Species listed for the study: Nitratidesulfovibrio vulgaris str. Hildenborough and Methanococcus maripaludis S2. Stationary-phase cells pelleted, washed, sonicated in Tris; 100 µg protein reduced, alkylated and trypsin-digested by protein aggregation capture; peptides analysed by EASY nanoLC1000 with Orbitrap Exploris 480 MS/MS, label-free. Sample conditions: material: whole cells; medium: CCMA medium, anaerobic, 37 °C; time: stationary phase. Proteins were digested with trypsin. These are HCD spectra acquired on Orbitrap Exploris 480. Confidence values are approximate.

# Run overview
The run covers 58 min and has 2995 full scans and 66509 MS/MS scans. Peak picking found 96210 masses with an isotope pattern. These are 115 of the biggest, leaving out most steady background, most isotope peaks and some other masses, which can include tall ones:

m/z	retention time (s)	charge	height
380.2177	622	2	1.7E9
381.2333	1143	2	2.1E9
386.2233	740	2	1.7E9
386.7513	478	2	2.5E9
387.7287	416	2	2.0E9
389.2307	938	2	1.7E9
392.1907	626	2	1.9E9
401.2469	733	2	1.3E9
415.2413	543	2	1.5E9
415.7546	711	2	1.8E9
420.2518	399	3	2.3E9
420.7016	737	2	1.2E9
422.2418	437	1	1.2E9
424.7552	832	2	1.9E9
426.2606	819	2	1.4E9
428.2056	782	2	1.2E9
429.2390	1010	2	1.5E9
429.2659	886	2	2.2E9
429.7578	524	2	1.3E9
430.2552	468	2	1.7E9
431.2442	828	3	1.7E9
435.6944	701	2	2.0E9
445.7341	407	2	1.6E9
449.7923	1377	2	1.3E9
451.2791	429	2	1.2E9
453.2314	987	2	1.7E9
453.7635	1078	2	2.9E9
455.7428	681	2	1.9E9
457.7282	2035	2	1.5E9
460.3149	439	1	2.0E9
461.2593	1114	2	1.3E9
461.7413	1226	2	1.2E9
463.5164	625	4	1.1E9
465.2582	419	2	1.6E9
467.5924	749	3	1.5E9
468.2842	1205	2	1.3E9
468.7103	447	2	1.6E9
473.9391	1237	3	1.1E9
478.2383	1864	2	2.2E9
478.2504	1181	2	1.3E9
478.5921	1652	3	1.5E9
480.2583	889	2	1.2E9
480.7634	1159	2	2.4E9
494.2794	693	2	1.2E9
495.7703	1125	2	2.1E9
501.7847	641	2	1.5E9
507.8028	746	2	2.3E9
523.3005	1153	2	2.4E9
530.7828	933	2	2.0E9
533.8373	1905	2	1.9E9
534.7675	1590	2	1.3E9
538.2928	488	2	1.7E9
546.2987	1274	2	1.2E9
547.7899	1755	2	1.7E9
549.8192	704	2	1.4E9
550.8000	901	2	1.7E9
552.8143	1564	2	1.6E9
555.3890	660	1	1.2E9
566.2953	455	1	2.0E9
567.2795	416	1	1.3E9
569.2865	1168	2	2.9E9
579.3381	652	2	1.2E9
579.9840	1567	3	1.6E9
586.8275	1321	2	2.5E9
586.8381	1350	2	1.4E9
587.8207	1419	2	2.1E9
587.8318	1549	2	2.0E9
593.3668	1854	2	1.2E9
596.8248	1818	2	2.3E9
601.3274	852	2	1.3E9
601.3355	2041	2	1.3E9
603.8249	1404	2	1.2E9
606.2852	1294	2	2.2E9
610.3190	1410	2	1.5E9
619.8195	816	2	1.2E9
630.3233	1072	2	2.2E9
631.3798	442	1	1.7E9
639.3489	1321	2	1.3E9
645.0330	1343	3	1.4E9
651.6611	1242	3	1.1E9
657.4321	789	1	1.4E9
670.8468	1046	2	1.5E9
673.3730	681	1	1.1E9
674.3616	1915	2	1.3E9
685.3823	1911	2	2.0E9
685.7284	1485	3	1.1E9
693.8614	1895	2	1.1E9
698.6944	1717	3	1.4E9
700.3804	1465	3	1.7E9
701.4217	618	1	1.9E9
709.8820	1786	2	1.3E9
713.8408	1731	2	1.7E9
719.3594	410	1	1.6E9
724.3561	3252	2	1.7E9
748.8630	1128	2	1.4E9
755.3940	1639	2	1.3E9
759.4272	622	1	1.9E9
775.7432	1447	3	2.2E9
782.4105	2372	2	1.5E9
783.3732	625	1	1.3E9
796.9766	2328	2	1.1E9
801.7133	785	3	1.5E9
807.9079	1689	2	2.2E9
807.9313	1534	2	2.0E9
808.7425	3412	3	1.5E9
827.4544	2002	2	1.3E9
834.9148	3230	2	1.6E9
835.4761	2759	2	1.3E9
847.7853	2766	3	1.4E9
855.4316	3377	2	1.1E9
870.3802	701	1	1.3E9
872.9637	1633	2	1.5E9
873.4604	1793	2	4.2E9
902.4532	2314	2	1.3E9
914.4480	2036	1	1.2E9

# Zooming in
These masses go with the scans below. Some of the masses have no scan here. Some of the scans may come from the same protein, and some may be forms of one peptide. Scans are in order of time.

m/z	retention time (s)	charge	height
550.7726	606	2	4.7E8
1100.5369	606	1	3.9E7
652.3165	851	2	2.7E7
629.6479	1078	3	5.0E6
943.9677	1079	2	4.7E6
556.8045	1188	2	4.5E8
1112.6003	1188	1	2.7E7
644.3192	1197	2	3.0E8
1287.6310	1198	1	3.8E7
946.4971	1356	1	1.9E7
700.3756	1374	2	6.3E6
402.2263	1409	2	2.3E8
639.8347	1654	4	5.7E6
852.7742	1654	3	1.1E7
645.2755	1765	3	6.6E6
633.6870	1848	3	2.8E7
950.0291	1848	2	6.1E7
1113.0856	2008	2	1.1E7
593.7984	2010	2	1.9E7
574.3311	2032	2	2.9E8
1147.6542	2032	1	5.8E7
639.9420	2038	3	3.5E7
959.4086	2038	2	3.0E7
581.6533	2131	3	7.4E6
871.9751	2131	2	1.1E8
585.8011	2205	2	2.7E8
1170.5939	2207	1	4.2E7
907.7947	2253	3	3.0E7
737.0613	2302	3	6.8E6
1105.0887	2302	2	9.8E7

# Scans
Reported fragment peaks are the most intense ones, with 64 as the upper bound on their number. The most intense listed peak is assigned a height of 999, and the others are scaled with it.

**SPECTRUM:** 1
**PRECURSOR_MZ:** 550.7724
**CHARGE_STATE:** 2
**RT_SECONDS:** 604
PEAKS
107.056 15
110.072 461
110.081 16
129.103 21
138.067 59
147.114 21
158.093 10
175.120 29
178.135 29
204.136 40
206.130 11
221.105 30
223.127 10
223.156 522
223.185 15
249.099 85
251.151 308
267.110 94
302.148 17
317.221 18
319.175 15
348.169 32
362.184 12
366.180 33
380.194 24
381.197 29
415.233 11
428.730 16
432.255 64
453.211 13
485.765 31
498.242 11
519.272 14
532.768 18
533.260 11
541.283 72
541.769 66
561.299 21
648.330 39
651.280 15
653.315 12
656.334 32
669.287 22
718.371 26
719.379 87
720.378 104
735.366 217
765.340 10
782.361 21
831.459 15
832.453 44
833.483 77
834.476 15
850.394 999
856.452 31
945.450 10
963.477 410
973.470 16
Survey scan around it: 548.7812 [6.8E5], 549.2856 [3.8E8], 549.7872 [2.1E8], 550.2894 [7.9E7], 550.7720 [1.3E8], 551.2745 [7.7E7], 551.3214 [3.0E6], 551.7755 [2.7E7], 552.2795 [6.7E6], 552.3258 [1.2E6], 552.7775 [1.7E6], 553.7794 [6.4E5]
Top candidate: HIDSSELGSR (prob. 0.99)
Fragment annotation:
175.120  y1
319.175  y3
432.255  y4
561.299  y5
648.330  y6
735.366  y7
850.394  y8
963.477  y9
251.151  b2
366.180  b3
453.211  b4
669.287  b6
782.361  b7
158.093  y1-NH3
302.148  y3-NH3
415.233  y4-NH3
945.450  y9-H2O
348.169  b3-H2O
651.280  b6-H2O
223.156  a2
541.769  prec-H2O^2+
110.072  Imm-H
Probable co-eluting peptide: EHIGGGTELGK, 2+, precursor 549.29. Ions: y1 147.114, y2 204.136, b2 267.110, y3 317.221, b3 380.194, y8 718.371, y9 831.459

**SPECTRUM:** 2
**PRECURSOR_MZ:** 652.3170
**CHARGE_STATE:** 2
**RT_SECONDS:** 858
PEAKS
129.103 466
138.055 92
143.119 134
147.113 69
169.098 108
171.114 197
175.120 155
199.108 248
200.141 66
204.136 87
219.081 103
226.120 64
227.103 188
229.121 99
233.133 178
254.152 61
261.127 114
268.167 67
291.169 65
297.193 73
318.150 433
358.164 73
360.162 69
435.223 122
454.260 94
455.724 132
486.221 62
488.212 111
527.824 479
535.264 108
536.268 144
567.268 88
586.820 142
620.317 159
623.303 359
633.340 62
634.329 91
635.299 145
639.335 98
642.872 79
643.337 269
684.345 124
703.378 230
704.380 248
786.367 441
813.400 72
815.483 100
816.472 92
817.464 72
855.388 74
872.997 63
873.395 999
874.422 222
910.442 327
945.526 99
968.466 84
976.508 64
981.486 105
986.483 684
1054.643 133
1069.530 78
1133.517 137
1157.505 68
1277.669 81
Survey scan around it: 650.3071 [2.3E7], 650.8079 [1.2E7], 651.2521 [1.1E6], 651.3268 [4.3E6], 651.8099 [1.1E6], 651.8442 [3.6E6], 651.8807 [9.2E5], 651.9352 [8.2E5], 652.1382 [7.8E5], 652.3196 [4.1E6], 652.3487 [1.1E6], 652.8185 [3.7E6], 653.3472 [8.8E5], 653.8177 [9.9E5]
Top candidate: VAM(+15.99)LSYSTGSSGK (prob. 0.99)
Fragment annotation:
147.113  y1
204.136  y2
291.169  y3
435.223  y5
536.268  y6
623.303  y7
786.367  y8
873.395  y9
986.483  y10
1133.517  y11
567.268  y11^2+
171.114  b2
318.150  b3
1157.505  b12
129.103  y1-H2O
855.388  y9-H2O
968.466  y10-H2O
535.264  y11-CH4SO^2+
254.152  b3-CH4SO
143.119  a2
620.317  prec-CH4SO^2+

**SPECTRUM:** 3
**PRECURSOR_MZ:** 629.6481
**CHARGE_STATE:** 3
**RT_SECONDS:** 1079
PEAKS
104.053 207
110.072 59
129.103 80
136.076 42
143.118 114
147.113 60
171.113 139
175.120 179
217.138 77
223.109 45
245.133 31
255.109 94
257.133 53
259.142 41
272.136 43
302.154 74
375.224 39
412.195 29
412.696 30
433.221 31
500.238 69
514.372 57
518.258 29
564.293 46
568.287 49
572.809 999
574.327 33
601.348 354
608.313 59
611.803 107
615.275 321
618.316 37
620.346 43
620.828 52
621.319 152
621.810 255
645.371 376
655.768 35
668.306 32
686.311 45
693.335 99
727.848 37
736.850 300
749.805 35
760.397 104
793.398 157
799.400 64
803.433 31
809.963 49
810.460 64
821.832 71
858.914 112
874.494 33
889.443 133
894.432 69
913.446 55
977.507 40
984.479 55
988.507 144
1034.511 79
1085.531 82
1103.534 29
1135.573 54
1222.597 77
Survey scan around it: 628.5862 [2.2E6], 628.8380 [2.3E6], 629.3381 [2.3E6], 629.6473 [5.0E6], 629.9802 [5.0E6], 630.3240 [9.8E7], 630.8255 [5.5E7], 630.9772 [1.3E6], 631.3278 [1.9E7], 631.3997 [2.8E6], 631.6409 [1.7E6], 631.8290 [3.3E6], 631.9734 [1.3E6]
Compared with scan 2, the neutral mass is about 583.30 Da heavier. Recurring here: that scan's b2 and y1. Shifted by that mass, divided by the ion's charge: scan 2's y11^2+ to 858.914 (y17^2+ here).
Top candidate: VAMLSYSTGSSGKGADVEK (prob. 0.99)
Fragment annotation:
147.113  y1
375.224  y3
618.316  y6
803.433  y8
977.507  y10
1034.511  y11
1135.573  y12
568.287  y12^2+
1222.597  y13
611.803  y13^2+
693.335  y14^2+
736.850  y15^2+
793.398  y16^2+
858.914  y17^2+
894.432  y18^2+
171.113  b2
302.154  b3
129.103  y1-H2O
727.848  y15-H2O^2+
143.118  a2
104.053  Imm-M
136.076  Imm-Y
Probable co-eluting peptide: DRVEDALNATR, 2+, precursor 630.32. Ions: y1 175.120, b2 272.136, b5 615.275, y6 645.371, b6 686.311, y7 760.397, b7 799.400, y8 889.443, b8 913.446, b9 984.479, y9 988.507, b10 1085.531

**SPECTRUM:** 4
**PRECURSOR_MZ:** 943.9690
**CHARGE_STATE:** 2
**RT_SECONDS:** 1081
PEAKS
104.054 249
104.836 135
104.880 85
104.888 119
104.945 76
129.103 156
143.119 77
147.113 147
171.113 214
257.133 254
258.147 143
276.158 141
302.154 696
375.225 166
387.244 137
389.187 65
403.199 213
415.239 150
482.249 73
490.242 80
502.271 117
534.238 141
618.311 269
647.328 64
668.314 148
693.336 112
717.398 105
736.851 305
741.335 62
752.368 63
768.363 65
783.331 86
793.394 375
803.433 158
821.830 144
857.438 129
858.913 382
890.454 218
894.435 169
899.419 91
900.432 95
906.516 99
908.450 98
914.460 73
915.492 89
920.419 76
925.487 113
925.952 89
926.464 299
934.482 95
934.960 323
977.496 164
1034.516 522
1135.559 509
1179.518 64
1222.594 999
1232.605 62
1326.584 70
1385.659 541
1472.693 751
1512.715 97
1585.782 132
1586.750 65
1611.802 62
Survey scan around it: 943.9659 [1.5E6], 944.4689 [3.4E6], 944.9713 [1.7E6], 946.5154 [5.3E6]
Same neutral mass as scan 3, in a different charge state and at about the same time. The peaks in common include that scan's y11, y12, y13, y14^2+, y15^2+, y16^2+, y17^2+ and y18^2+.
Top candidate: VAMLSYSTGSSGKGADVEK (prob. 0.99)
Fragment annotation:
147.113  y1
276.158  y2
375.225  y3
618.311  y6
803.433  y8
890.454  y9
977.496  y10
1034.516  y11
1135.559  y12
1222.594  y13
1385.659  y14
693.336  y14^2+
1472.693  y15
736.851  y15^2+
1585.782  y16
793.394  y16^2+
858.913  y17^2+
894.435  y18^2+
171.113  b2
302.154  b3
415.239  b4
502.271  b5
752.368  b7
1512.715  b16
129.103  y1-H2O
258.147  y2-H2O
647.328  b6-H2O
143.119  a2
387.244  a4
934.960  prec-H2O^2+
104.054  Imm-M

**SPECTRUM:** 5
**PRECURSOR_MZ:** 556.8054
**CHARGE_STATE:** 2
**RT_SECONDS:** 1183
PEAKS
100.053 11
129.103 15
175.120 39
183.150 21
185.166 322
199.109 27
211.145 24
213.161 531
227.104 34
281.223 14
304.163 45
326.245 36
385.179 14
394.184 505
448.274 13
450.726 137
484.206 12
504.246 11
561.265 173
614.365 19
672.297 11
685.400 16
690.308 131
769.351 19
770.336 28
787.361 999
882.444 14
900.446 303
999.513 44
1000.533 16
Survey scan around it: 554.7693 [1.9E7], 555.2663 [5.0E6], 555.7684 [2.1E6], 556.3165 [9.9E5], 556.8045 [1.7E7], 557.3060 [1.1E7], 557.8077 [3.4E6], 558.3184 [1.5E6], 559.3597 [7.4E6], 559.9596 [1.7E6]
Top candidate: IVLPEGAEER (prob. 0.99)
Fragment annotation:
175.120  y1
304.163  y2
504.246  y4
561.265  y5
690.308  y6
787.361  y7
394.184  y7^2+
900.446  y8
450.726  y8^2+
999.513  y9
213.161  b2
326.245  b3
672.297  y6-H2O
769.351  y7-H2O
770.336  y7-NH3
385.179  y7-H2O^2+
185.166  a2
183.150  int. LP-CO
199.109  int. PE-CO
211.145  int. LP
227.104  int. PE
484.206  int. PEGAE

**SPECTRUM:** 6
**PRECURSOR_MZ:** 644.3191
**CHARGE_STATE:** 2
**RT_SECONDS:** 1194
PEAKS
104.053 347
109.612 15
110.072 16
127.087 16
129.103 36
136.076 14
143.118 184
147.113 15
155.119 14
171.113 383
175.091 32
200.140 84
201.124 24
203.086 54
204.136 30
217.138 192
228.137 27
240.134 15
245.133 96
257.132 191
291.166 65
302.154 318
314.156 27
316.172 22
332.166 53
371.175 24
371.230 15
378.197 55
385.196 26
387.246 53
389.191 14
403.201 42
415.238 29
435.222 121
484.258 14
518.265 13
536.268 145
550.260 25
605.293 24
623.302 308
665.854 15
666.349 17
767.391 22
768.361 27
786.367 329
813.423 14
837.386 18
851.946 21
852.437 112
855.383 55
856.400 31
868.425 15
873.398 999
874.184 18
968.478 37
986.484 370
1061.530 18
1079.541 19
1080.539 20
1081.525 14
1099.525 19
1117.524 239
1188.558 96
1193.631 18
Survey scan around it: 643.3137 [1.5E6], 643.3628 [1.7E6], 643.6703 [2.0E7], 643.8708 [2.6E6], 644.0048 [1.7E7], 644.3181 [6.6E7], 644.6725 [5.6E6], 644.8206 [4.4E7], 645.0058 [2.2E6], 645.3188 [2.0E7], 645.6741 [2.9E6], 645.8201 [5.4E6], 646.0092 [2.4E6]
Relative to scan 2, this peptide measures about 16.00 Da lighter. The peaks in common include scan 2's y2, y3, y5, y6, y7, y8, y9 and y10. Moved by the same mass: that scan's b3 to 302.154, y11 to 1117.524.
Top candidate: VAMLSYSTGSSGK (prob. 0.99)
Fragment annotation:
147.113  y1
204.136  y2
291.166  y3
378.197  y4
435.222  y5
536.268  y6
623.302  y7
786.367  y8
873.398  y9
986.484  y10
1117.524  y11
1188.558  y12
171.113  b2
302.154  b3
415.238  b4
129.103  y1-H2O
605.293  y7-H2O
768.361  y8-H2O
855.383  y9-H2O
968.478  y10-H2O
550.260  y11-H2O^2+
484.258  b5-H2O
143.118  a2
387.246  a4
175.091  int. AM-CO
201.124  int. LS
203.086  int. AM
217.138  int. ML-CO
245.133  int. ML
314.156  int. MLS-H2O
316.172  int. AML
332.166  int. MLS
403.201  int. AMLS
104.053  Imm-M
136.076  Imm-Y

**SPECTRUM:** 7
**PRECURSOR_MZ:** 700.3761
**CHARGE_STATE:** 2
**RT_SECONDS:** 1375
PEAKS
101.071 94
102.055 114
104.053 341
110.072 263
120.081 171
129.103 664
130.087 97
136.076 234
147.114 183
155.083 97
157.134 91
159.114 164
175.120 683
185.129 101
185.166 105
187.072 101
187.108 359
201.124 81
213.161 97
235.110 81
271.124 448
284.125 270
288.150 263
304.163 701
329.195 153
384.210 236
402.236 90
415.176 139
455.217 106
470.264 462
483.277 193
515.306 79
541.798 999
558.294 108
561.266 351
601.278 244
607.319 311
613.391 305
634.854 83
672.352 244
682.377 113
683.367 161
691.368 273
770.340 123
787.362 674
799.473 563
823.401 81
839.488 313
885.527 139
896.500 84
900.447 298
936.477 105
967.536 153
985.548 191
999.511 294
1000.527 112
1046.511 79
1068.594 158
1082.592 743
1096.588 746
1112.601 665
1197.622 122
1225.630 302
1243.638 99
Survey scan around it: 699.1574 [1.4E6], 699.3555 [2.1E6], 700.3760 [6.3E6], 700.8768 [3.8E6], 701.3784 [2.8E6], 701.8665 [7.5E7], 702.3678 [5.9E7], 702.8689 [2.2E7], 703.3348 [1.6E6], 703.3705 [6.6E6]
Relative to scan 5, this peptide measures about 287.14 Da heavier. Shared peaks include scan 5's y1, y2, y5, y7, y8 and y9. Moved by the same mass: scan 5's b3 to 613.391 (b5 here).
Top candidate: MRIVLPEGAEER (prob. 0.99)
Fragment annotation:
175.120  y1
304.163  y2
561.266  y5
787.362  y7
900.447  y8
999.511  y9
1112.601  y10
634.854  y11^2+
288.150  b2
613.391  b5
839.488  b7
896.500  b8
967.536  b9
1096.588  b10
1225.630  b11
770.340  y7-NH3
271.124  b2-NH3
384.210  b3-NH3
483.277  b4-NH3
1068.594  a10
691.368  prec-H2O^2+
185.166  int. IV-CO
187.072  int. EG
213.161  int. IV
284.125  int. PEG
102.055  Imm-E
104.053  Imm-M

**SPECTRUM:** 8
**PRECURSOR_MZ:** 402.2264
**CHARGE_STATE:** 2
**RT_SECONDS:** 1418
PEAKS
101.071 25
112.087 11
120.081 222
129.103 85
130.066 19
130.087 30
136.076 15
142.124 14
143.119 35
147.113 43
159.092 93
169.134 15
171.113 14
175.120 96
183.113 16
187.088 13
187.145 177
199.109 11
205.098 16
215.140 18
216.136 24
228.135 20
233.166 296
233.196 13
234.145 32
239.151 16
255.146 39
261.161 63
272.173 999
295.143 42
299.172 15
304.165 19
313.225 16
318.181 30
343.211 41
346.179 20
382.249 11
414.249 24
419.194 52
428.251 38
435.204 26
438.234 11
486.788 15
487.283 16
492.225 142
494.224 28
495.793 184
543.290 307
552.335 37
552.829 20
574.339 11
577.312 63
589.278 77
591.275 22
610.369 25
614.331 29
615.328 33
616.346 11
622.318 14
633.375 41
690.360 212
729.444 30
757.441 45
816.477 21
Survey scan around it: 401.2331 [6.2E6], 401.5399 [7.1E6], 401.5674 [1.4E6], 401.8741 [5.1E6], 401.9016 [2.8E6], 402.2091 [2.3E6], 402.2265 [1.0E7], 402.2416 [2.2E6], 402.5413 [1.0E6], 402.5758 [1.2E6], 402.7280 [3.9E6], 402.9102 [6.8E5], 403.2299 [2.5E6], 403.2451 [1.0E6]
Top candidate: IFGVDPR (prob. 0.98)
Fragment annotation:
175.120  y1
272.173  y2
543.290  y5
690.360  y6
261.161  b2
318.181  b3
255.146  y2-NH3
233.166  a2
205.098  int. FG
419.194  int. FGVD
112.087  Imm-R-NH3
120.081  Imm-F
Probable co-eluting peptide: KALDWPGMER, 3+, precursor 401.54. Ions: y2 304.165, b3 313.225, b4 428.251, y3 435.204, y4 492.225, y5 589.278, b5 614.331

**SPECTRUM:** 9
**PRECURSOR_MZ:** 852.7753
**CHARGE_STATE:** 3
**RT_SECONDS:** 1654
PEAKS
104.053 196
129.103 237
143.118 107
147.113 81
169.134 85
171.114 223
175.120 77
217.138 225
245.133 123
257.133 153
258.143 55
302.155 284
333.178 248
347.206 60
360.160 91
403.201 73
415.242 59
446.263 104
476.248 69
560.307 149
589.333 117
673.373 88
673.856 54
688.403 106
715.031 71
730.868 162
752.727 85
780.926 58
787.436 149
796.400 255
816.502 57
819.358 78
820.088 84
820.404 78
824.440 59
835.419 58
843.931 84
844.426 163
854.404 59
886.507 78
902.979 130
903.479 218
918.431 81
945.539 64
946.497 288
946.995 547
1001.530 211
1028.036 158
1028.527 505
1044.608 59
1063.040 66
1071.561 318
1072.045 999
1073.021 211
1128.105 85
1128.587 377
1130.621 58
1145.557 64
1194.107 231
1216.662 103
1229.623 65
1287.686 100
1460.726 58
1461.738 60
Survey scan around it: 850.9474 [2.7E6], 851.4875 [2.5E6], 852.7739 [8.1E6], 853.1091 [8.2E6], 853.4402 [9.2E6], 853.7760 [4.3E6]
Compared with scan 4, the neutral mass is about 669.38 Da heavier. Recurring here: scan 4's b2, b3 and b4. Moved by the same mass, divided by the ion's charge: that scan's y1 to 816.502 (y7 here), y2 to 945.539 (y8 here), y3 to 1044.608 (y9 here), y6 to 1287.686 (y12 here), y14^2+ to 1028.036 (y20^2+ here).
Top candidate: VAMLSYSTGSSGKGADVEKVIEATR (prob. 0.99)
Fragment annotation:
175.120  y1
347.206  y3
476.248  y4
589.333  y5
688.403  y6
816.502  y7
945.539  y8
1044.608  y9
1287.686  y12
902.979  y18^2+
946.497  y19^2+
1028.036  y20^2+
171.114  b2
302.155  b3
415.242  b4
1063.040  y21-NH3^2+
143.118  a2
403.201  int. AMLS
104.053  Imm-M
903.479  y18^2+ isotope
946.995  y19^2+ isotope

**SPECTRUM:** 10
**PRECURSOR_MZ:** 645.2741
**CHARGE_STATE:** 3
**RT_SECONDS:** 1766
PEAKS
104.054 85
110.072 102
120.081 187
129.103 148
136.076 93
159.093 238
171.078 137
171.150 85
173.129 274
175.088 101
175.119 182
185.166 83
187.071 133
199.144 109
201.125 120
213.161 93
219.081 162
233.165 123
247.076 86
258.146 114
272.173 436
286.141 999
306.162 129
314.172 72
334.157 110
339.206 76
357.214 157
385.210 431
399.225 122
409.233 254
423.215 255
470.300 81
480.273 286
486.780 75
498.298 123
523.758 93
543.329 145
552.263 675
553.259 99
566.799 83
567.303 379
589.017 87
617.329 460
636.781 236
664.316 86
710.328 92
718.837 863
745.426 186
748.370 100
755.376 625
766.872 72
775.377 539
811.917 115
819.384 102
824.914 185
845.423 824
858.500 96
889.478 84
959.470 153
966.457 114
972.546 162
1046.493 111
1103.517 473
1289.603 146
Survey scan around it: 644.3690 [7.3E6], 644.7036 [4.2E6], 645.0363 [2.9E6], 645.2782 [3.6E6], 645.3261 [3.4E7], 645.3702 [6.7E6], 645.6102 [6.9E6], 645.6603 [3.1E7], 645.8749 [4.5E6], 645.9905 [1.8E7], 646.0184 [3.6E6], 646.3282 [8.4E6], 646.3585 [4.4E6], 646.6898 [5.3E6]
Top candidate: DMMNDPTYFGTMM(+15.99)VHK (prob. 0.50); or DMMNDPTYFGTM(+15.99)MVHK (prob. 0.40)
Localization is not certain.
Fragment annotation under the best match:
819.384  y7
966.457  y8
664.316  y11^2+
247.076  b2
129.103  y1-H2O
219.081  a2
104.054  Imm-M
110.072  Imm-H
120.081  Imm-F
136.076  Imm-Y
Probable co-eluting peptide: ADVVLFWGSNPMHAHPR, 3+, precursor 645.32. Ions: y1 175.119, b2 187.071, y2 272.173, b3 286.141, b4 385.210, y3 409.233, y5 617.329, y6 748.370, y7 845.423, y9 1046.493, y10 1103.517, y11 1289.603

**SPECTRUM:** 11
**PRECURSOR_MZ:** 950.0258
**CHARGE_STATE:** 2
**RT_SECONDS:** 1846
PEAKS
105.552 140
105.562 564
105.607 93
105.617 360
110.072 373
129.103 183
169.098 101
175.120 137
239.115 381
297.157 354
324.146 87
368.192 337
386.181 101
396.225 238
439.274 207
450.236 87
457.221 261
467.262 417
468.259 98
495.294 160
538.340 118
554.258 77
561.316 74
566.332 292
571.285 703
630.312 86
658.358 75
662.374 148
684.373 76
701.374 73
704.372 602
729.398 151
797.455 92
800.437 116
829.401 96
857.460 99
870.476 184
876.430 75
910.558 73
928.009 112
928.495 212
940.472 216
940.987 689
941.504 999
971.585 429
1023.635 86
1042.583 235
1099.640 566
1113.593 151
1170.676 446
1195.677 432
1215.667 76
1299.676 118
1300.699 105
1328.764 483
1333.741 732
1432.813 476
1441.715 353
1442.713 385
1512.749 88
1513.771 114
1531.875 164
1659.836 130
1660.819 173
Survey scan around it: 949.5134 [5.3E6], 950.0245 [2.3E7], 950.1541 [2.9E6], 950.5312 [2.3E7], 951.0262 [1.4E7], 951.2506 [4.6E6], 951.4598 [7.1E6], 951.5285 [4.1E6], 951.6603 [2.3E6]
Top candidate: REVADIILLGDANTVGSR (prob. 0.90)
Fragment annotation:
175.120  y1
704.372  y7
876.430  y9
1215.667  y12
1328.764  y13
571.285  b5
684.373  b6
797.455  b7
1023.635  b9
1195.677  b11
368.192  b3-NH3
554.258  b5-NH3
941.504  prec-NH3^2+

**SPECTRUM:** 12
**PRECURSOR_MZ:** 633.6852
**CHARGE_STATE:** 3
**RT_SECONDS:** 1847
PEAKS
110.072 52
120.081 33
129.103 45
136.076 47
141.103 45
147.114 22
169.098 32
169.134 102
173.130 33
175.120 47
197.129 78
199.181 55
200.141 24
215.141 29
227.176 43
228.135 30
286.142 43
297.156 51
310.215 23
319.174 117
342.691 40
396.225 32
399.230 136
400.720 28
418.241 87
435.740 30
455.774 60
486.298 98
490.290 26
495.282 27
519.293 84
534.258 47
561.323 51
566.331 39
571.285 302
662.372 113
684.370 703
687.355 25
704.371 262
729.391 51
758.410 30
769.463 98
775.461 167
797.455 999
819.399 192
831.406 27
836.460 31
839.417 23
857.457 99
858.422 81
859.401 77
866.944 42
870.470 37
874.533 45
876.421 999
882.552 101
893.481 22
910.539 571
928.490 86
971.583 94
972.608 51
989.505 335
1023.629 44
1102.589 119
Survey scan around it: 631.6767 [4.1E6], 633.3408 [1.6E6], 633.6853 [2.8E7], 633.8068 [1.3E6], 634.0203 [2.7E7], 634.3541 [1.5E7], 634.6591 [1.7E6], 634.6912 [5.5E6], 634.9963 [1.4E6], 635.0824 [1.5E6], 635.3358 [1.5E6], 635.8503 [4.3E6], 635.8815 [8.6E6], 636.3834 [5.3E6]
The same neutral mass as scan 11, at another charge and at about the same time. The peaks in common include that scan's b5, b6, b7, b9, y1, y7 and y9.
Top candidate: REVADIILLGDANTVGSR (prob. 0.99)
Fragment annotation:
175.120  y1
319.174  y3
418.241  y4
519.293  y5
704.371  y7
819.399  y8
876.421  y9
989.505  y10
1102.589  y11
571.285  b5
684.370  b6
342.691  b6^2+
797.455  b7
399.230  b7^2+
910.539  b8
455.774  b8^2+
1023.629  b9
859.401  y9-NH3
769.463  a7
199.181  int. II-CO
227.176  int. II
286.142  int. VAD

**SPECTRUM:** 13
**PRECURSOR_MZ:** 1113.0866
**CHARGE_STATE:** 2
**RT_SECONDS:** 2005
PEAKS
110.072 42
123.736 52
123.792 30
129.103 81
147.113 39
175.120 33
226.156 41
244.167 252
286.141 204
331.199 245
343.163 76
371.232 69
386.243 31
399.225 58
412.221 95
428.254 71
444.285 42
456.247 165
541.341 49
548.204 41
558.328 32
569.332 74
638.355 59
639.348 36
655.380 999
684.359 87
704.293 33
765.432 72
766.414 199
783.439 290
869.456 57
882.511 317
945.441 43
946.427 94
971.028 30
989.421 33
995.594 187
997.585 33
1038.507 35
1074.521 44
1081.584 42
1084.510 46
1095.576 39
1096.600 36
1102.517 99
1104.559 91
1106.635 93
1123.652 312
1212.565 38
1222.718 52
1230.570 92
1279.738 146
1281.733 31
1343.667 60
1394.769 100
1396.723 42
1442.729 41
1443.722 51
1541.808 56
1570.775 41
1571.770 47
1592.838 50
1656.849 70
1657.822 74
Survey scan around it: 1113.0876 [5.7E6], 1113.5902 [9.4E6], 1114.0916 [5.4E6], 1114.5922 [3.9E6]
Top candidate: IGDLGLDM(+15.99)DGVQIVQPNLSPK (prob. 0.99)
Fragment annotation:
147.113  y1
244.167  y2
331.199  y3
444.285  y4
558.328  y5
655.380  y6
783.439  y7
882.511  y8
995.594  y9
1123.652  y10
1222.718  y11
1279.738  y12
1394.769  y13
1541.808  y14
1656.849  y15
286.141  b3
399.225  b4
456.247  b5
569.332  b6
684.359  b7
946.427  b9
1102.517  b11
1230.570  b12
1343.667  b13
1442.729  b14
1570.775  b15
129.103  y1-H2O
226.156  y2-H2O
638.355  y6-NH3
765.432  y7-H2O
766.414  y7-NH3
1106.635  y10-NH3
1592.838  y15-CH4SO
1084.510  b11-H2O
1212.565  b12-H2O
371.232  a4
428.254  a5
541.341  a6
1074.521  a11
1104.559  prec-NH3^2+
343.163  int. GDLG
412.221  int. PNLS
1443.722  b14 isotope
1571.770  b15 isotope

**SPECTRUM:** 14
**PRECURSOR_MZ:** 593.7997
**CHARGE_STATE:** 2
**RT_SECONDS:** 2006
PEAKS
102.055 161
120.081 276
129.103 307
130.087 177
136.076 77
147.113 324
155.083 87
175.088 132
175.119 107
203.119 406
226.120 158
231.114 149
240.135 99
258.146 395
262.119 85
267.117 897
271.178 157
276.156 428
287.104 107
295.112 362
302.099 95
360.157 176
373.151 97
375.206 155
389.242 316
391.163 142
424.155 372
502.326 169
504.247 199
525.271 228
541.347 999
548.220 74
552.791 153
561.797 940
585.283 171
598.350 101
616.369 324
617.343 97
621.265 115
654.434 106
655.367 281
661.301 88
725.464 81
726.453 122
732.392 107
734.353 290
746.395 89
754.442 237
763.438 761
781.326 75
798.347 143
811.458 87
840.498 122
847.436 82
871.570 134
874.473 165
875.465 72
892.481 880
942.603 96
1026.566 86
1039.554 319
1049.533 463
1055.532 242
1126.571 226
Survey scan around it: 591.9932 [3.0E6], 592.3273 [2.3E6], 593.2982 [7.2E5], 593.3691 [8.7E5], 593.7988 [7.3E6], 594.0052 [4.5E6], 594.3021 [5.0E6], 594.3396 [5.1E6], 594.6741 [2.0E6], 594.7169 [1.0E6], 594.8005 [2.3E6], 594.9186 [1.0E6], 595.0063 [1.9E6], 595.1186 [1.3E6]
Top candidate: M(+15.99)FEFNLIEK (prob. 0.99)
Fragment annotation:
147.113  y1
276.156  y2
389.242  y3
502.326  y4
616.369  y5
763.438  y6
892.481  y7
1039.554  y8
295.112  b2
424.155  b3
798.347  b6
129.103  y1-H2O
130.087  y1-NH3
258.146  y2-H2O
874.473  y7-H2O
231.114  b2-CH4SO
360.157  b3-CH4SO
621.265  b5-CH4SO
734.353  b6-CH4SO
781.326  b6-NH3
847.436  b7-CH4SO
267.117  a2
561.797  prec-CH4SO^2+
585.283  prec-NH3^2+
262.119  int. FN
373.151  int. EFN-H2O
375.206  int. FNL
391.163  int. EFN
504.247  int. EFNL
102.055  Imm-E
120.081  Imm-F
Probable co-eluting peptide: RLAAWGVGEDAIPGLVR, 3+, precursor 594.00. Ions: y1 175.119, y5 541.347, b5 598.350, y6 654.434, b6 655.367, b7 754.442, b8 811.458, y8 840.498, y10 1026.566, b10 1055.532, b11 1126.571

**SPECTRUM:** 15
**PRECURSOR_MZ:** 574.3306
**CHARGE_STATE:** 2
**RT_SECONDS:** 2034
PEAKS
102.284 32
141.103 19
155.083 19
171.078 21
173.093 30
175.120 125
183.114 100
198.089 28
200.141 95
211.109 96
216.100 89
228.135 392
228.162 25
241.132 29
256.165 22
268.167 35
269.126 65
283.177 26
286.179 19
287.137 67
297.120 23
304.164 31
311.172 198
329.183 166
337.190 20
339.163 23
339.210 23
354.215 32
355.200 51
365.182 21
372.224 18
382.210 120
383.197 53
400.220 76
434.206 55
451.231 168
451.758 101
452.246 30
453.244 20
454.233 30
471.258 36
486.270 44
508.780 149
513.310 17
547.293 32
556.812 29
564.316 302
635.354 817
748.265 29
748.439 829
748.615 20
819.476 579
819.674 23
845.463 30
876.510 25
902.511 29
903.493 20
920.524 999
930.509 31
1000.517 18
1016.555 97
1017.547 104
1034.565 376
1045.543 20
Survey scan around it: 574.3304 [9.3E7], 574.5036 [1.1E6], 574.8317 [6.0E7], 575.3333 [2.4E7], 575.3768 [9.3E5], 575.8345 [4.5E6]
Top candidate: INTALALFER (prob. 0.99)
Fragment annotation:
175.120  y1
304.164  y2
451.231  y3
564.316  y4
635.354  y5
748.439  y6
819.476  y7
920.524  y8
1034.565  y9
228.135  b2
329.183  b3
400.220  b4
513.310  b5
287.137  y2-NH3
434.206  y3-NH3
547.293  y4-NH3
902.511  y8-H2O
903.493  y8-NH3
451.758  y8-H2O^2+
1016.555  y9-H2O
1017.547  y9-NH3
508.780  y9-H2O^2+
211.109  b2-NH3
311.172  b3-H2O
382.210  b4-H2O
383.197  b4-NH3
200.141  a2
372.224  a4
155.083  int. TA-H2O
173.093  int. TA
198.089  int. NT-H2O
216.100  int. NT
256.165  int. ALA
268.167  int. TAL-H2O
286.179  int. TAL

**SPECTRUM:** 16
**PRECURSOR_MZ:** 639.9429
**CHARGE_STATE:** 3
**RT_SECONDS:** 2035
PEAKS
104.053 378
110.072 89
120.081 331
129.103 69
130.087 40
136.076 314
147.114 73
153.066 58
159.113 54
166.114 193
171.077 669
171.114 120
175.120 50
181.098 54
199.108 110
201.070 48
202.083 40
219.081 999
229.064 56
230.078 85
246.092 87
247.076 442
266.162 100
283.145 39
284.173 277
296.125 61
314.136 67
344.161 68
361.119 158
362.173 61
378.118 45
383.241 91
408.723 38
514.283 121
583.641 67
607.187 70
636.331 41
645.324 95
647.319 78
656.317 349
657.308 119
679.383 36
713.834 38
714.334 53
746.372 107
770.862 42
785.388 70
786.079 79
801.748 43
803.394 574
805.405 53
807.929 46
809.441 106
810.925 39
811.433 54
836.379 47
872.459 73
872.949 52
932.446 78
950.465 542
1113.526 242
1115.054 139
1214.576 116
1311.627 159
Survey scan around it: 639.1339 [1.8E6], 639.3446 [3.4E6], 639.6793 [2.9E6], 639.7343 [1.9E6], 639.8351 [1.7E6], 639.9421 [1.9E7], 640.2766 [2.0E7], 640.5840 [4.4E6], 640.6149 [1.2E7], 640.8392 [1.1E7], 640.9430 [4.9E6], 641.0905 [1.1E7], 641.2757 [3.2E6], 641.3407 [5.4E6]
Top candidate: DMMNDPTYFGTMMVHK (prob. 0.99)
Fragment annotation:
147.114  y1
284.173  y2
383.241  y3
514.283  y4
645.324  y5
746.372  y6
803.394  y7
950.465  y8
1113.526  y9
1214.576  y10
1311.627  y11
656.317  y11^2+
713.834  y12^2+
836.379  y14^2+
247.076  b2
378.118  b3
607.187  b5
129.103  y1-H2O
130.087  y1-NH3
266.162  y2-H2O
785.388  y7-H2O
932.446  y8-H2O
229.064  b2-H2O
219.081  a2
171.114  int. PT-CO
181.098  int. PT-H2O
199.108  int. PT
202.083  int. ND-CO
230.078  int. ND
246.092  int. MN
296.125  int. DPT-H2O
314.136  int. DPT
344.161  int. PTY-H2O
361.119  int. MND
362.173  int. PTY
104.053  Imm-M
110.072  Imm-H
120.081  Imm-F
136.076  Imm-Y
714.334  y12^2+ isotope

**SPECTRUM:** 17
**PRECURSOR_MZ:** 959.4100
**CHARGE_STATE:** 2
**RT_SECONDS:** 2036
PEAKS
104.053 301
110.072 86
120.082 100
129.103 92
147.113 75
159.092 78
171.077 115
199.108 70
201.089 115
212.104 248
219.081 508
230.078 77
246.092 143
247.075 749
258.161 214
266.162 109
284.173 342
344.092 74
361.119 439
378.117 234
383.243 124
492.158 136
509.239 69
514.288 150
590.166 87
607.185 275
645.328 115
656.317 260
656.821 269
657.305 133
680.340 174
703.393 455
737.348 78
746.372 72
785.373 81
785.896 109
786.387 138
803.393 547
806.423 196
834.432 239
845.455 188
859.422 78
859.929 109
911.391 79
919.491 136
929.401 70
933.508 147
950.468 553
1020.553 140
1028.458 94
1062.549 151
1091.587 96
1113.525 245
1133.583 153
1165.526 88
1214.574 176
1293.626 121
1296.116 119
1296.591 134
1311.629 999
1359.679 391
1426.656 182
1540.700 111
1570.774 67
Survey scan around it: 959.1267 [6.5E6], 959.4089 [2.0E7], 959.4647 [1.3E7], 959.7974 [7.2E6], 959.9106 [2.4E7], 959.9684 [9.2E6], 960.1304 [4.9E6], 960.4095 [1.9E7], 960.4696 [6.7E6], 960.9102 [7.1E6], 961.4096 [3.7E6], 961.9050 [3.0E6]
Same neutral mass as scan 16, at another charge and at about the same time. The peaks in common include scan 16's y5, y6, y7, y8, y9, y10, y11 and y11^2+.
Top candidate: DMMNDPTYFGTMMVHK (prob. 0.99)
Fragment annotation:
147.113  y1
284.173  y2
383.243  y3
514.288  y4
645.328  y5
746.372  y6
803.393  y7
950.468  y8
1113.525  y9
1214.574  y10
1311.629  y11
656.317  y11^2+
1426.656  y12
1540.700  y13
247.075  b2
378.117  b3
492.158  b4
607.185  b5
129.103  y1-H2O
266.162  y2-H2O
1293.626  y11-H2O
590.166  b5-NH3
219.081  a2
199.108  int. PT
230.078  int. ND
246.092  int. MN
361.119  int. MND
509.239  int. PTYF
104.053  Imm-M
110.072  Imm-H
120.082  Imm-F
656.821  y11^2+ isotope
Probable co-eluting peptide: AEFPNPEAEVMPGQFVR, 2+, precursor 959.47. Ions: b2 201.089, y6 703.393, y7 834.432, y9 1062.549, y10 1133.583, y12 1359.679, y14 1570.774

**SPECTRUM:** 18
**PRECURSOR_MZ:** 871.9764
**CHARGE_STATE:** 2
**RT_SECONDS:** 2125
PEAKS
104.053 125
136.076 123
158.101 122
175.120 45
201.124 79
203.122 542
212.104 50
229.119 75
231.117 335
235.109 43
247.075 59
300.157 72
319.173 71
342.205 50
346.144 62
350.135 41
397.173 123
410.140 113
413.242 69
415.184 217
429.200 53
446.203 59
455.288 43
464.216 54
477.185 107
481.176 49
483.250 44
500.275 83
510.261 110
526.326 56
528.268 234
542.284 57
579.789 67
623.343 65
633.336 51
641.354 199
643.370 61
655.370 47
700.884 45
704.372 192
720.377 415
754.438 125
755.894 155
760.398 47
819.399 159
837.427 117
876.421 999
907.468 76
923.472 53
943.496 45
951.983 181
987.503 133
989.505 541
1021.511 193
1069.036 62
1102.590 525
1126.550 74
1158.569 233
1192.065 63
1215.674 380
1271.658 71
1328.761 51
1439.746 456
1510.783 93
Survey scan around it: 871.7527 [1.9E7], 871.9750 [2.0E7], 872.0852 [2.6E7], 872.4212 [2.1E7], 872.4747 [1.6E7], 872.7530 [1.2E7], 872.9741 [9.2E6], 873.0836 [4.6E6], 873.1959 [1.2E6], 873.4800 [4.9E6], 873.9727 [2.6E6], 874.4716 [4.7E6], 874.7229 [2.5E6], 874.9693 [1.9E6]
Against scan 12, this peptide measures about 156.10 Da lighter. Shared peaks include that scan's y1, y3, y7, y8, y9, y10 and y11. Shifted by that mass: scan 12's b5 to 415.184 (b4 here), b6 to 528.268 (b5 here), b7 to 641.354 (b6 here), b8 to 754.438 (b7 here).
Top candidate: EVADIILLGDANTVGSR (prob. 0.99)
Fragment annotation:
175.120  y1
319.173  y3
633.336  y6
704.372  y7
819.399  y8
876.421  y9
989.505  y10
1102.590  y11
1215.674  y12
1328.761  y13
229.119  b2
300.157  b3
415.184  b4
528.268  b5
641.354  b6
754.438  b7
397.173  b4-H2O
510.261  b5-H2O
623.343  b6-H2O
201.124  a2
500.275  a5
342.205  int. DII
413.242  int. ADII
455.288  int. DIIL
Probable co-eluting peptide: MVMDYAGTAYAPALHNFNELTQR, 3+, precursor 871.75. Ions: b2 231.117, b4 477.185, y6 760.398, y7 907.468, y8 1021.511, y9 1158.569, y10 1271.658, y12 1439.746, y13 1510.783

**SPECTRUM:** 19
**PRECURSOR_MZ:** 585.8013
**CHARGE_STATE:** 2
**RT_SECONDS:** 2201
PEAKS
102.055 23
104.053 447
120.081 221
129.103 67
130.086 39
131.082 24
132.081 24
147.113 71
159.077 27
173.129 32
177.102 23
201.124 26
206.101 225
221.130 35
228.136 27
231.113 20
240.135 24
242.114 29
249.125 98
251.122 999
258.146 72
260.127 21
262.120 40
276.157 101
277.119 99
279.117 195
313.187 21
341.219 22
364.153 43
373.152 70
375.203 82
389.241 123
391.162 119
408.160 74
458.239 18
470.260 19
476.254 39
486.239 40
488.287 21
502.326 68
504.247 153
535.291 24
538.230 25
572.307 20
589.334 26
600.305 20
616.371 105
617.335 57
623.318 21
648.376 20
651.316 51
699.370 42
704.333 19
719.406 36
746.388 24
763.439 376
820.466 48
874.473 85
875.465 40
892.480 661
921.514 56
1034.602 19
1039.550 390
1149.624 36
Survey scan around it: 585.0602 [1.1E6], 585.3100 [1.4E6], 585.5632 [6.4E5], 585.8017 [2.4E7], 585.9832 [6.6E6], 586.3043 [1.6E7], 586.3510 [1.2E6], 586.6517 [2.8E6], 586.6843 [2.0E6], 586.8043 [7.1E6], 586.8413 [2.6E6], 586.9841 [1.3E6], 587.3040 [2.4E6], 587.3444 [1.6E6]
Relative to scan 14, this peptide measures about 16.00 Da lighter. Shared peaks include that scan's y1, y2, y3, y4, y5, y6, y7 and y8. Moved by the same mass: scan 14's b2 to 279.117, b3 to 408.160.
Top candidate: MFEFNLIEK (prob. 0.99)
Fragment annotation:
147.113  y1
276.157  y2
389.241  y3
502.326  y4
616.371  y5
763.439  y6
892.480  y7
1039.550  y8
279.117  b2
408.160  b3
129.103  y1-H2O
130.086  y1-NH3
258.146  y2-H2O
874.473  y7-H2O
251.122  a2
228.136  int. NL
249.125  int. FE-CO
262.120  int. FN
277.119  int. FE
341.219  int. NLI
373.152  int. EFN-H2O
375.203  int. FNL
391.162  int. EFN
470.260  int. NLIE
488.287  int. FNLI
504.247  int. EFNL
538.230  int. FEFN
102.055  Imm-E
104.053  Imm-M
120.081  Imm-F
Probable co-eluting peptide: TGTVTFDITTAIKEMK, 3+, precursor 585.98. Ions: b2 159.077, b3 260.127, y4 535.291, y5 648.376, y7 820.466, y8 921.514, y9 1034.602, y10 1149.624

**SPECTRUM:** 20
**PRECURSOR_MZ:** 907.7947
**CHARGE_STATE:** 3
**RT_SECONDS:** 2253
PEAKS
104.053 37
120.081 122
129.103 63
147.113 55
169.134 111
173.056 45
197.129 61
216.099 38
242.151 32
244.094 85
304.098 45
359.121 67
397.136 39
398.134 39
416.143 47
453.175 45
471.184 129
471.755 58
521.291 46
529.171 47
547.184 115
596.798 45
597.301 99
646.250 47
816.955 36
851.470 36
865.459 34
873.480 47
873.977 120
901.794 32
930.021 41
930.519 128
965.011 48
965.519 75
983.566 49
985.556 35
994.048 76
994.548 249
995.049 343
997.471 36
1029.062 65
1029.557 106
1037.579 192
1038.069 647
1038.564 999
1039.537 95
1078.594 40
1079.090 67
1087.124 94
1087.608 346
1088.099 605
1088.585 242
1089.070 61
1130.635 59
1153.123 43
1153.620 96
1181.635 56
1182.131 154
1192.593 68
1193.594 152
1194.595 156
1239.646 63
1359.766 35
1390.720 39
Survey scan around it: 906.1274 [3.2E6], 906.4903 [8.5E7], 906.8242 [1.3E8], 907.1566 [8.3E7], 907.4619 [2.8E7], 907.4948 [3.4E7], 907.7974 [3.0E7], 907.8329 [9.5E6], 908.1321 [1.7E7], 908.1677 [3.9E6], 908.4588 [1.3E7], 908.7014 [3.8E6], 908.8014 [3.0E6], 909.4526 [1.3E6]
Top candidate: GDADGMVSGAINTTAHTIRPAFEFIK isolated at M+2 (prob. 0.75); or GDADGMVSGAIN(+0.98)TTAHTIRPAFEFIK isolated at M+1 (prob. 0.15)
The 1 Da shift has two readings: isotope or deamidation.
Fragment annotation under the best match:
147.113  y1
851.470  y7
873.480  y15^2+
930.021  y16^2+
994.048  y18^2+
173.056  b2
244.094  b3
359.121  b4
416.143  b5
547.184  b6
646.250  b7
129.103  y1-H2O
398.134  b5-H2O
529.171  b6-H2O
216.099  a3
104.053  Imm-M
120.081  Imm-F
873.977  y15^2+ isotope
930.519  y16^2+ isotope
994.548  y18^2+ isotope
995.049  y18^2+ 2nd isotope

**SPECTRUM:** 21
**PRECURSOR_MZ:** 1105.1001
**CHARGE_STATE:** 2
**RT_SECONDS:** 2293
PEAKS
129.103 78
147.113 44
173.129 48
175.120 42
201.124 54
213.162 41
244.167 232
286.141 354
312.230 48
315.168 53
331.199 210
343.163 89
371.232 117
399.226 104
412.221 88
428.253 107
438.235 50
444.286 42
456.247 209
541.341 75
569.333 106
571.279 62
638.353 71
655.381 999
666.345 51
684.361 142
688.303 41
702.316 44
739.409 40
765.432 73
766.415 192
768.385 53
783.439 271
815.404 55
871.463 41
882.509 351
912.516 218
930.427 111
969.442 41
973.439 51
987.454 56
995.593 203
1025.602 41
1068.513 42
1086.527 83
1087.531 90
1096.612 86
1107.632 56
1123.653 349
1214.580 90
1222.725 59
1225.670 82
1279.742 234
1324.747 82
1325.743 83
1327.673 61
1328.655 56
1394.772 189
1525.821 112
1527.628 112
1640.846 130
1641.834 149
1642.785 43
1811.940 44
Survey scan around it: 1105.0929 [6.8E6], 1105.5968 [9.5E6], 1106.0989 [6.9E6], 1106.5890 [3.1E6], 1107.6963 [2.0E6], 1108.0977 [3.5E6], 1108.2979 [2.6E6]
Relative to scan 13, the neutral mass is about 15.97 Da lighter. Recurring here: scan 13's y6, y7, y8, y9, y10, y11, y12 and y13. Moved by the same mass: scan 13's b11 to 1086.527, b12 to 1214.580, b13 to 1327.673, y14 to 1525.821, y15 to 1640.846.
Top candidate: IGDLGLDMDGVQIVQPNLSPK (prob. 0.90)
Fragment annotation:
147.113  y1
244.167  y2
331.199  y3
444.286  y4
655.381  y6
783.439  y7
882.509  y8
995.593  y9
1123.653  y10
1222.725  y11
1279.742  y12
1394.772  y13
1525.821  y14
1640.846  y15
286.141  b3
399.226  b4
456.247  b5
569.333  b6
684.361  b7
815.404  b8
930.427  b9
987.454  b10
1086.527  b11
1214.580  b12
1327.673  b13
129.103  y1-H2O
638.353  y6-NH3
765.432  y7-H2O
766.415  y7-NH3
438.235  b5-H2O
666.345  b7-H2O
969.442  b10-H2O
1068.513  b11-H2O
371.232  a4
428.253  a5
541.341  a6
173.129  int. LS-CO
201.124  int. LS
213.162  int. IV
315.168  int. NLS
343.163  int. GDLG
412.221  int. PNLS
1087.531  b11 isotope

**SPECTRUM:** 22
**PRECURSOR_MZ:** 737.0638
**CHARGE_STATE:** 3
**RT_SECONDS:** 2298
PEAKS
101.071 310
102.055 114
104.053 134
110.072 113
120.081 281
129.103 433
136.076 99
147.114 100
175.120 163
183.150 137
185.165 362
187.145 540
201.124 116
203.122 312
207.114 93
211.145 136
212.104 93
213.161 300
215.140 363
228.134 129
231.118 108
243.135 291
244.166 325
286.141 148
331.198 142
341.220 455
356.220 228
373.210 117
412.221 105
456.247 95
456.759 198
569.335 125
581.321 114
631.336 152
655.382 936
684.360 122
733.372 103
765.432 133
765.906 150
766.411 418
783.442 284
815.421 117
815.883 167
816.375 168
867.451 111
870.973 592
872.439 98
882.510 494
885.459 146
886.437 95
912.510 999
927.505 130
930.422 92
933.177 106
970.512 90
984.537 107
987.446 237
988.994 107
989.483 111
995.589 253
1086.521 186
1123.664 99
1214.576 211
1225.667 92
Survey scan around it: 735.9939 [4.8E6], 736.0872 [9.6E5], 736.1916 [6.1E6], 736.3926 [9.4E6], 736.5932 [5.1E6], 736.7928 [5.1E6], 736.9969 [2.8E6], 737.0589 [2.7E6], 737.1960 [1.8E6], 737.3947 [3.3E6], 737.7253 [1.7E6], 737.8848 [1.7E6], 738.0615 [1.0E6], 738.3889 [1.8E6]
Same neutral mass as scan 21, at another charge and at about the same time. Recurring here: scan 21's y1, y2, y3, y6, y7, y8, y9 and y10.
Top candidate: IGDLGLDMDGVQIVQPNLSPK (prob. 0.99)
Fragment annotation:
147.114  y1
244.166  y2
331.198  y3
655.382  y6
783.442  y7
882.510  y8
995.589  y9
1123.664  y10
286.141  b3
456.247  b5
569.335  b6
684.360  b7
930.422  b9
987.446  b10
1086.521  b11
1214.576  b12
129.103  y1-H2O
765.432  y7-H2O
766.411  y7-NH3
341.220  int. VQI
412.221  int. PNLS
101.071  Imm-Q
104.053  Imm-M
Probable co-eluting peptide: LVVEDETVVEAIPALGYVHR, 3+, precursor 737.07. Ions: y1 175.120, b2 213.161, y5 631.336, b8 885.459, y8 912.510, y11 1225.667

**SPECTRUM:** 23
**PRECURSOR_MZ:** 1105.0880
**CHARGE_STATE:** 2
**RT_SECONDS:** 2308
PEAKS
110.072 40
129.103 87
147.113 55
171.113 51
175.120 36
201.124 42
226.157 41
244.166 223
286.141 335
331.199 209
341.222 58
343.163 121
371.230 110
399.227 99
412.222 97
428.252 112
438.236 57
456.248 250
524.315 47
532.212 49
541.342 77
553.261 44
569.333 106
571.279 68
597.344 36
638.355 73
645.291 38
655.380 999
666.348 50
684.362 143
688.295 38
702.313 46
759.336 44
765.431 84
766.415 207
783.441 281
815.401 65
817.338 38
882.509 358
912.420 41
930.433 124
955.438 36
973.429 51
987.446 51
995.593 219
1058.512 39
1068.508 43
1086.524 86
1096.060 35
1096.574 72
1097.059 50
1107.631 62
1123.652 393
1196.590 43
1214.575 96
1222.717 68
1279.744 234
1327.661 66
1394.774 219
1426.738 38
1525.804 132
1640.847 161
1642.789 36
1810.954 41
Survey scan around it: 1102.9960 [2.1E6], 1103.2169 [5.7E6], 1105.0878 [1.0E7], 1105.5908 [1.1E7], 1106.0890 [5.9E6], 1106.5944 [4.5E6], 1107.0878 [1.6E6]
Same neutral mass as scan 22, at another charge and at about the same time. Recurring here: scan 22's y1, y2, y3, y6, y7, y8, y9 and y10.
Top candidate: IGDLGLDMDGVQIVQPNLSPK (prob. 0.99)
Fragment annotation:
147.113  y1
244.166  y2
331.199  y3
655.380  y6
783.441  y7
882.509  y8
995.593  y9
1123.652  y10
1222.717  y11
1279.744  y12
1394.774  y13
1525.804  y14
1640.847  y15
1810.954  y17
171.113  b2
286.141  b3
399.227  b4
456.248  b5
569.333  b6
684.362  b7
815.401  b8
930.433  b9
987.446  b10
1086.524  b11
1214.575  b12
1327.661  b13
1426.738  b14
129.103  y1-H2O
226.157  y2-H2O
638.355  y6-NH3
765.431  y7-H2O
766.415  y7-NH3
438.236  b5-H2O
666.348  b7-H2O
912.420  b9-H2O
1068.508  b11-H2O
371.230  a4
428.252  a5
1096.574  prec-NH3^2+
201.124  int. LS
341.222  int. VQI
343.163  int. GDLG
412.222  int. PNLS

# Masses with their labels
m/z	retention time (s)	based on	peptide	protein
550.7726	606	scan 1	HIDSSELGSR	pta
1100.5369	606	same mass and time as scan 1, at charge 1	HIDSSELGSR	pta
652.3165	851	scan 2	VAM(+15.99)LSYSTGSSGK	pta
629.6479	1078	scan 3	VAMLSYSTGSSGKGADVEK	pta
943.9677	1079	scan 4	VAMLSYSTGSSGKGADVEK	pta
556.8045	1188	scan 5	IVLPEGAEER	pta
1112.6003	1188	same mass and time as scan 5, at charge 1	IVLPEGAEER	pta
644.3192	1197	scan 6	VAMLSYSTGSSGK	pta
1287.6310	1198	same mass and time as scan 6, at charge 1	VAMLSYSTGSSGK	pta
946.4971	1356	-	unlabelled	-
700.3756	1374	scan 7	MRIVLPEGAEER	pta
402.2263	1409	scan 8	IFGVDPR	pta
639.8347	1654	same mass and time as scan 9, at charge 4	VAMLSYSTGSSGKGADVEKVIEATR	pta
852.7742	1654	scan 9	VAMLSYSTGSSGKGADVEKVIEATR	pta
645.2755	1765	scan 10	DMMNDPTYFGTMM(+15.99)VHK (site uncertain)	pta
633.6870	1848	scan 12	REVADIILLGDANTVGSR	pta
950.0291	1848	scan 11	REVADIILLGDANTVGSR	pta
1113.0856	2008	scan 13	IGDLGLDM(+15.99)DGVQIVQPNLSPK	pta
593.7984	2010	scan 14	M(+15.99)FEFNLIEK	pta
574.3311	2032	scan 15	INTALALFER	pta
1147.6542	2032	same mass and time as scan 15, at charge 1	INTALALFER	pta
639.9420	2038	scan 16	DMMNDPTYFGTMMVHK	pta
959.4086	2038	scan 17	DMMNDPTYFGTMMVHK	pta
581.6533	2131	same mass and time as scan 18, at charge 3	EVADIILLGDANTVGSR	pta
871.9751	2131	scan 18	EVADIILLGDANTVGSR	pta
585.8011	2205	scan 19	MFEFNLIEK	pta
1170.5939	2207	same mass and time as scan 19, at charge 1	MFEFNLIEK	pta
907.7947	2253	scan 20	GDADGMVSGAINTTAHTIRPAFEFIK isolated at M+2 (uncertain)	pta
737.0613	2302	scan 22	IGDLGLDMDGVQIVQPNLSPK	pta
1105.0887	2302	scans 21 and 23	IGDLGLDMDGVQIVQPNLSPK	pta

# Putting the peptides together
- Scans 1, 2, 3, 4, 5, 6, 7, 8, 9, 10, 11, 12, 13, 14, 15, 16, 17, 18, 19, 20, 21, 22 and 23: 14 peptides of Phosphate acetyltransferase (pta, Q726S7, Nitratidesulfovibrio vulgaris). These scans cover residues 345-364, 377-385, 391-402, 413-451, 475-516 and 566-597 of its 704 residues.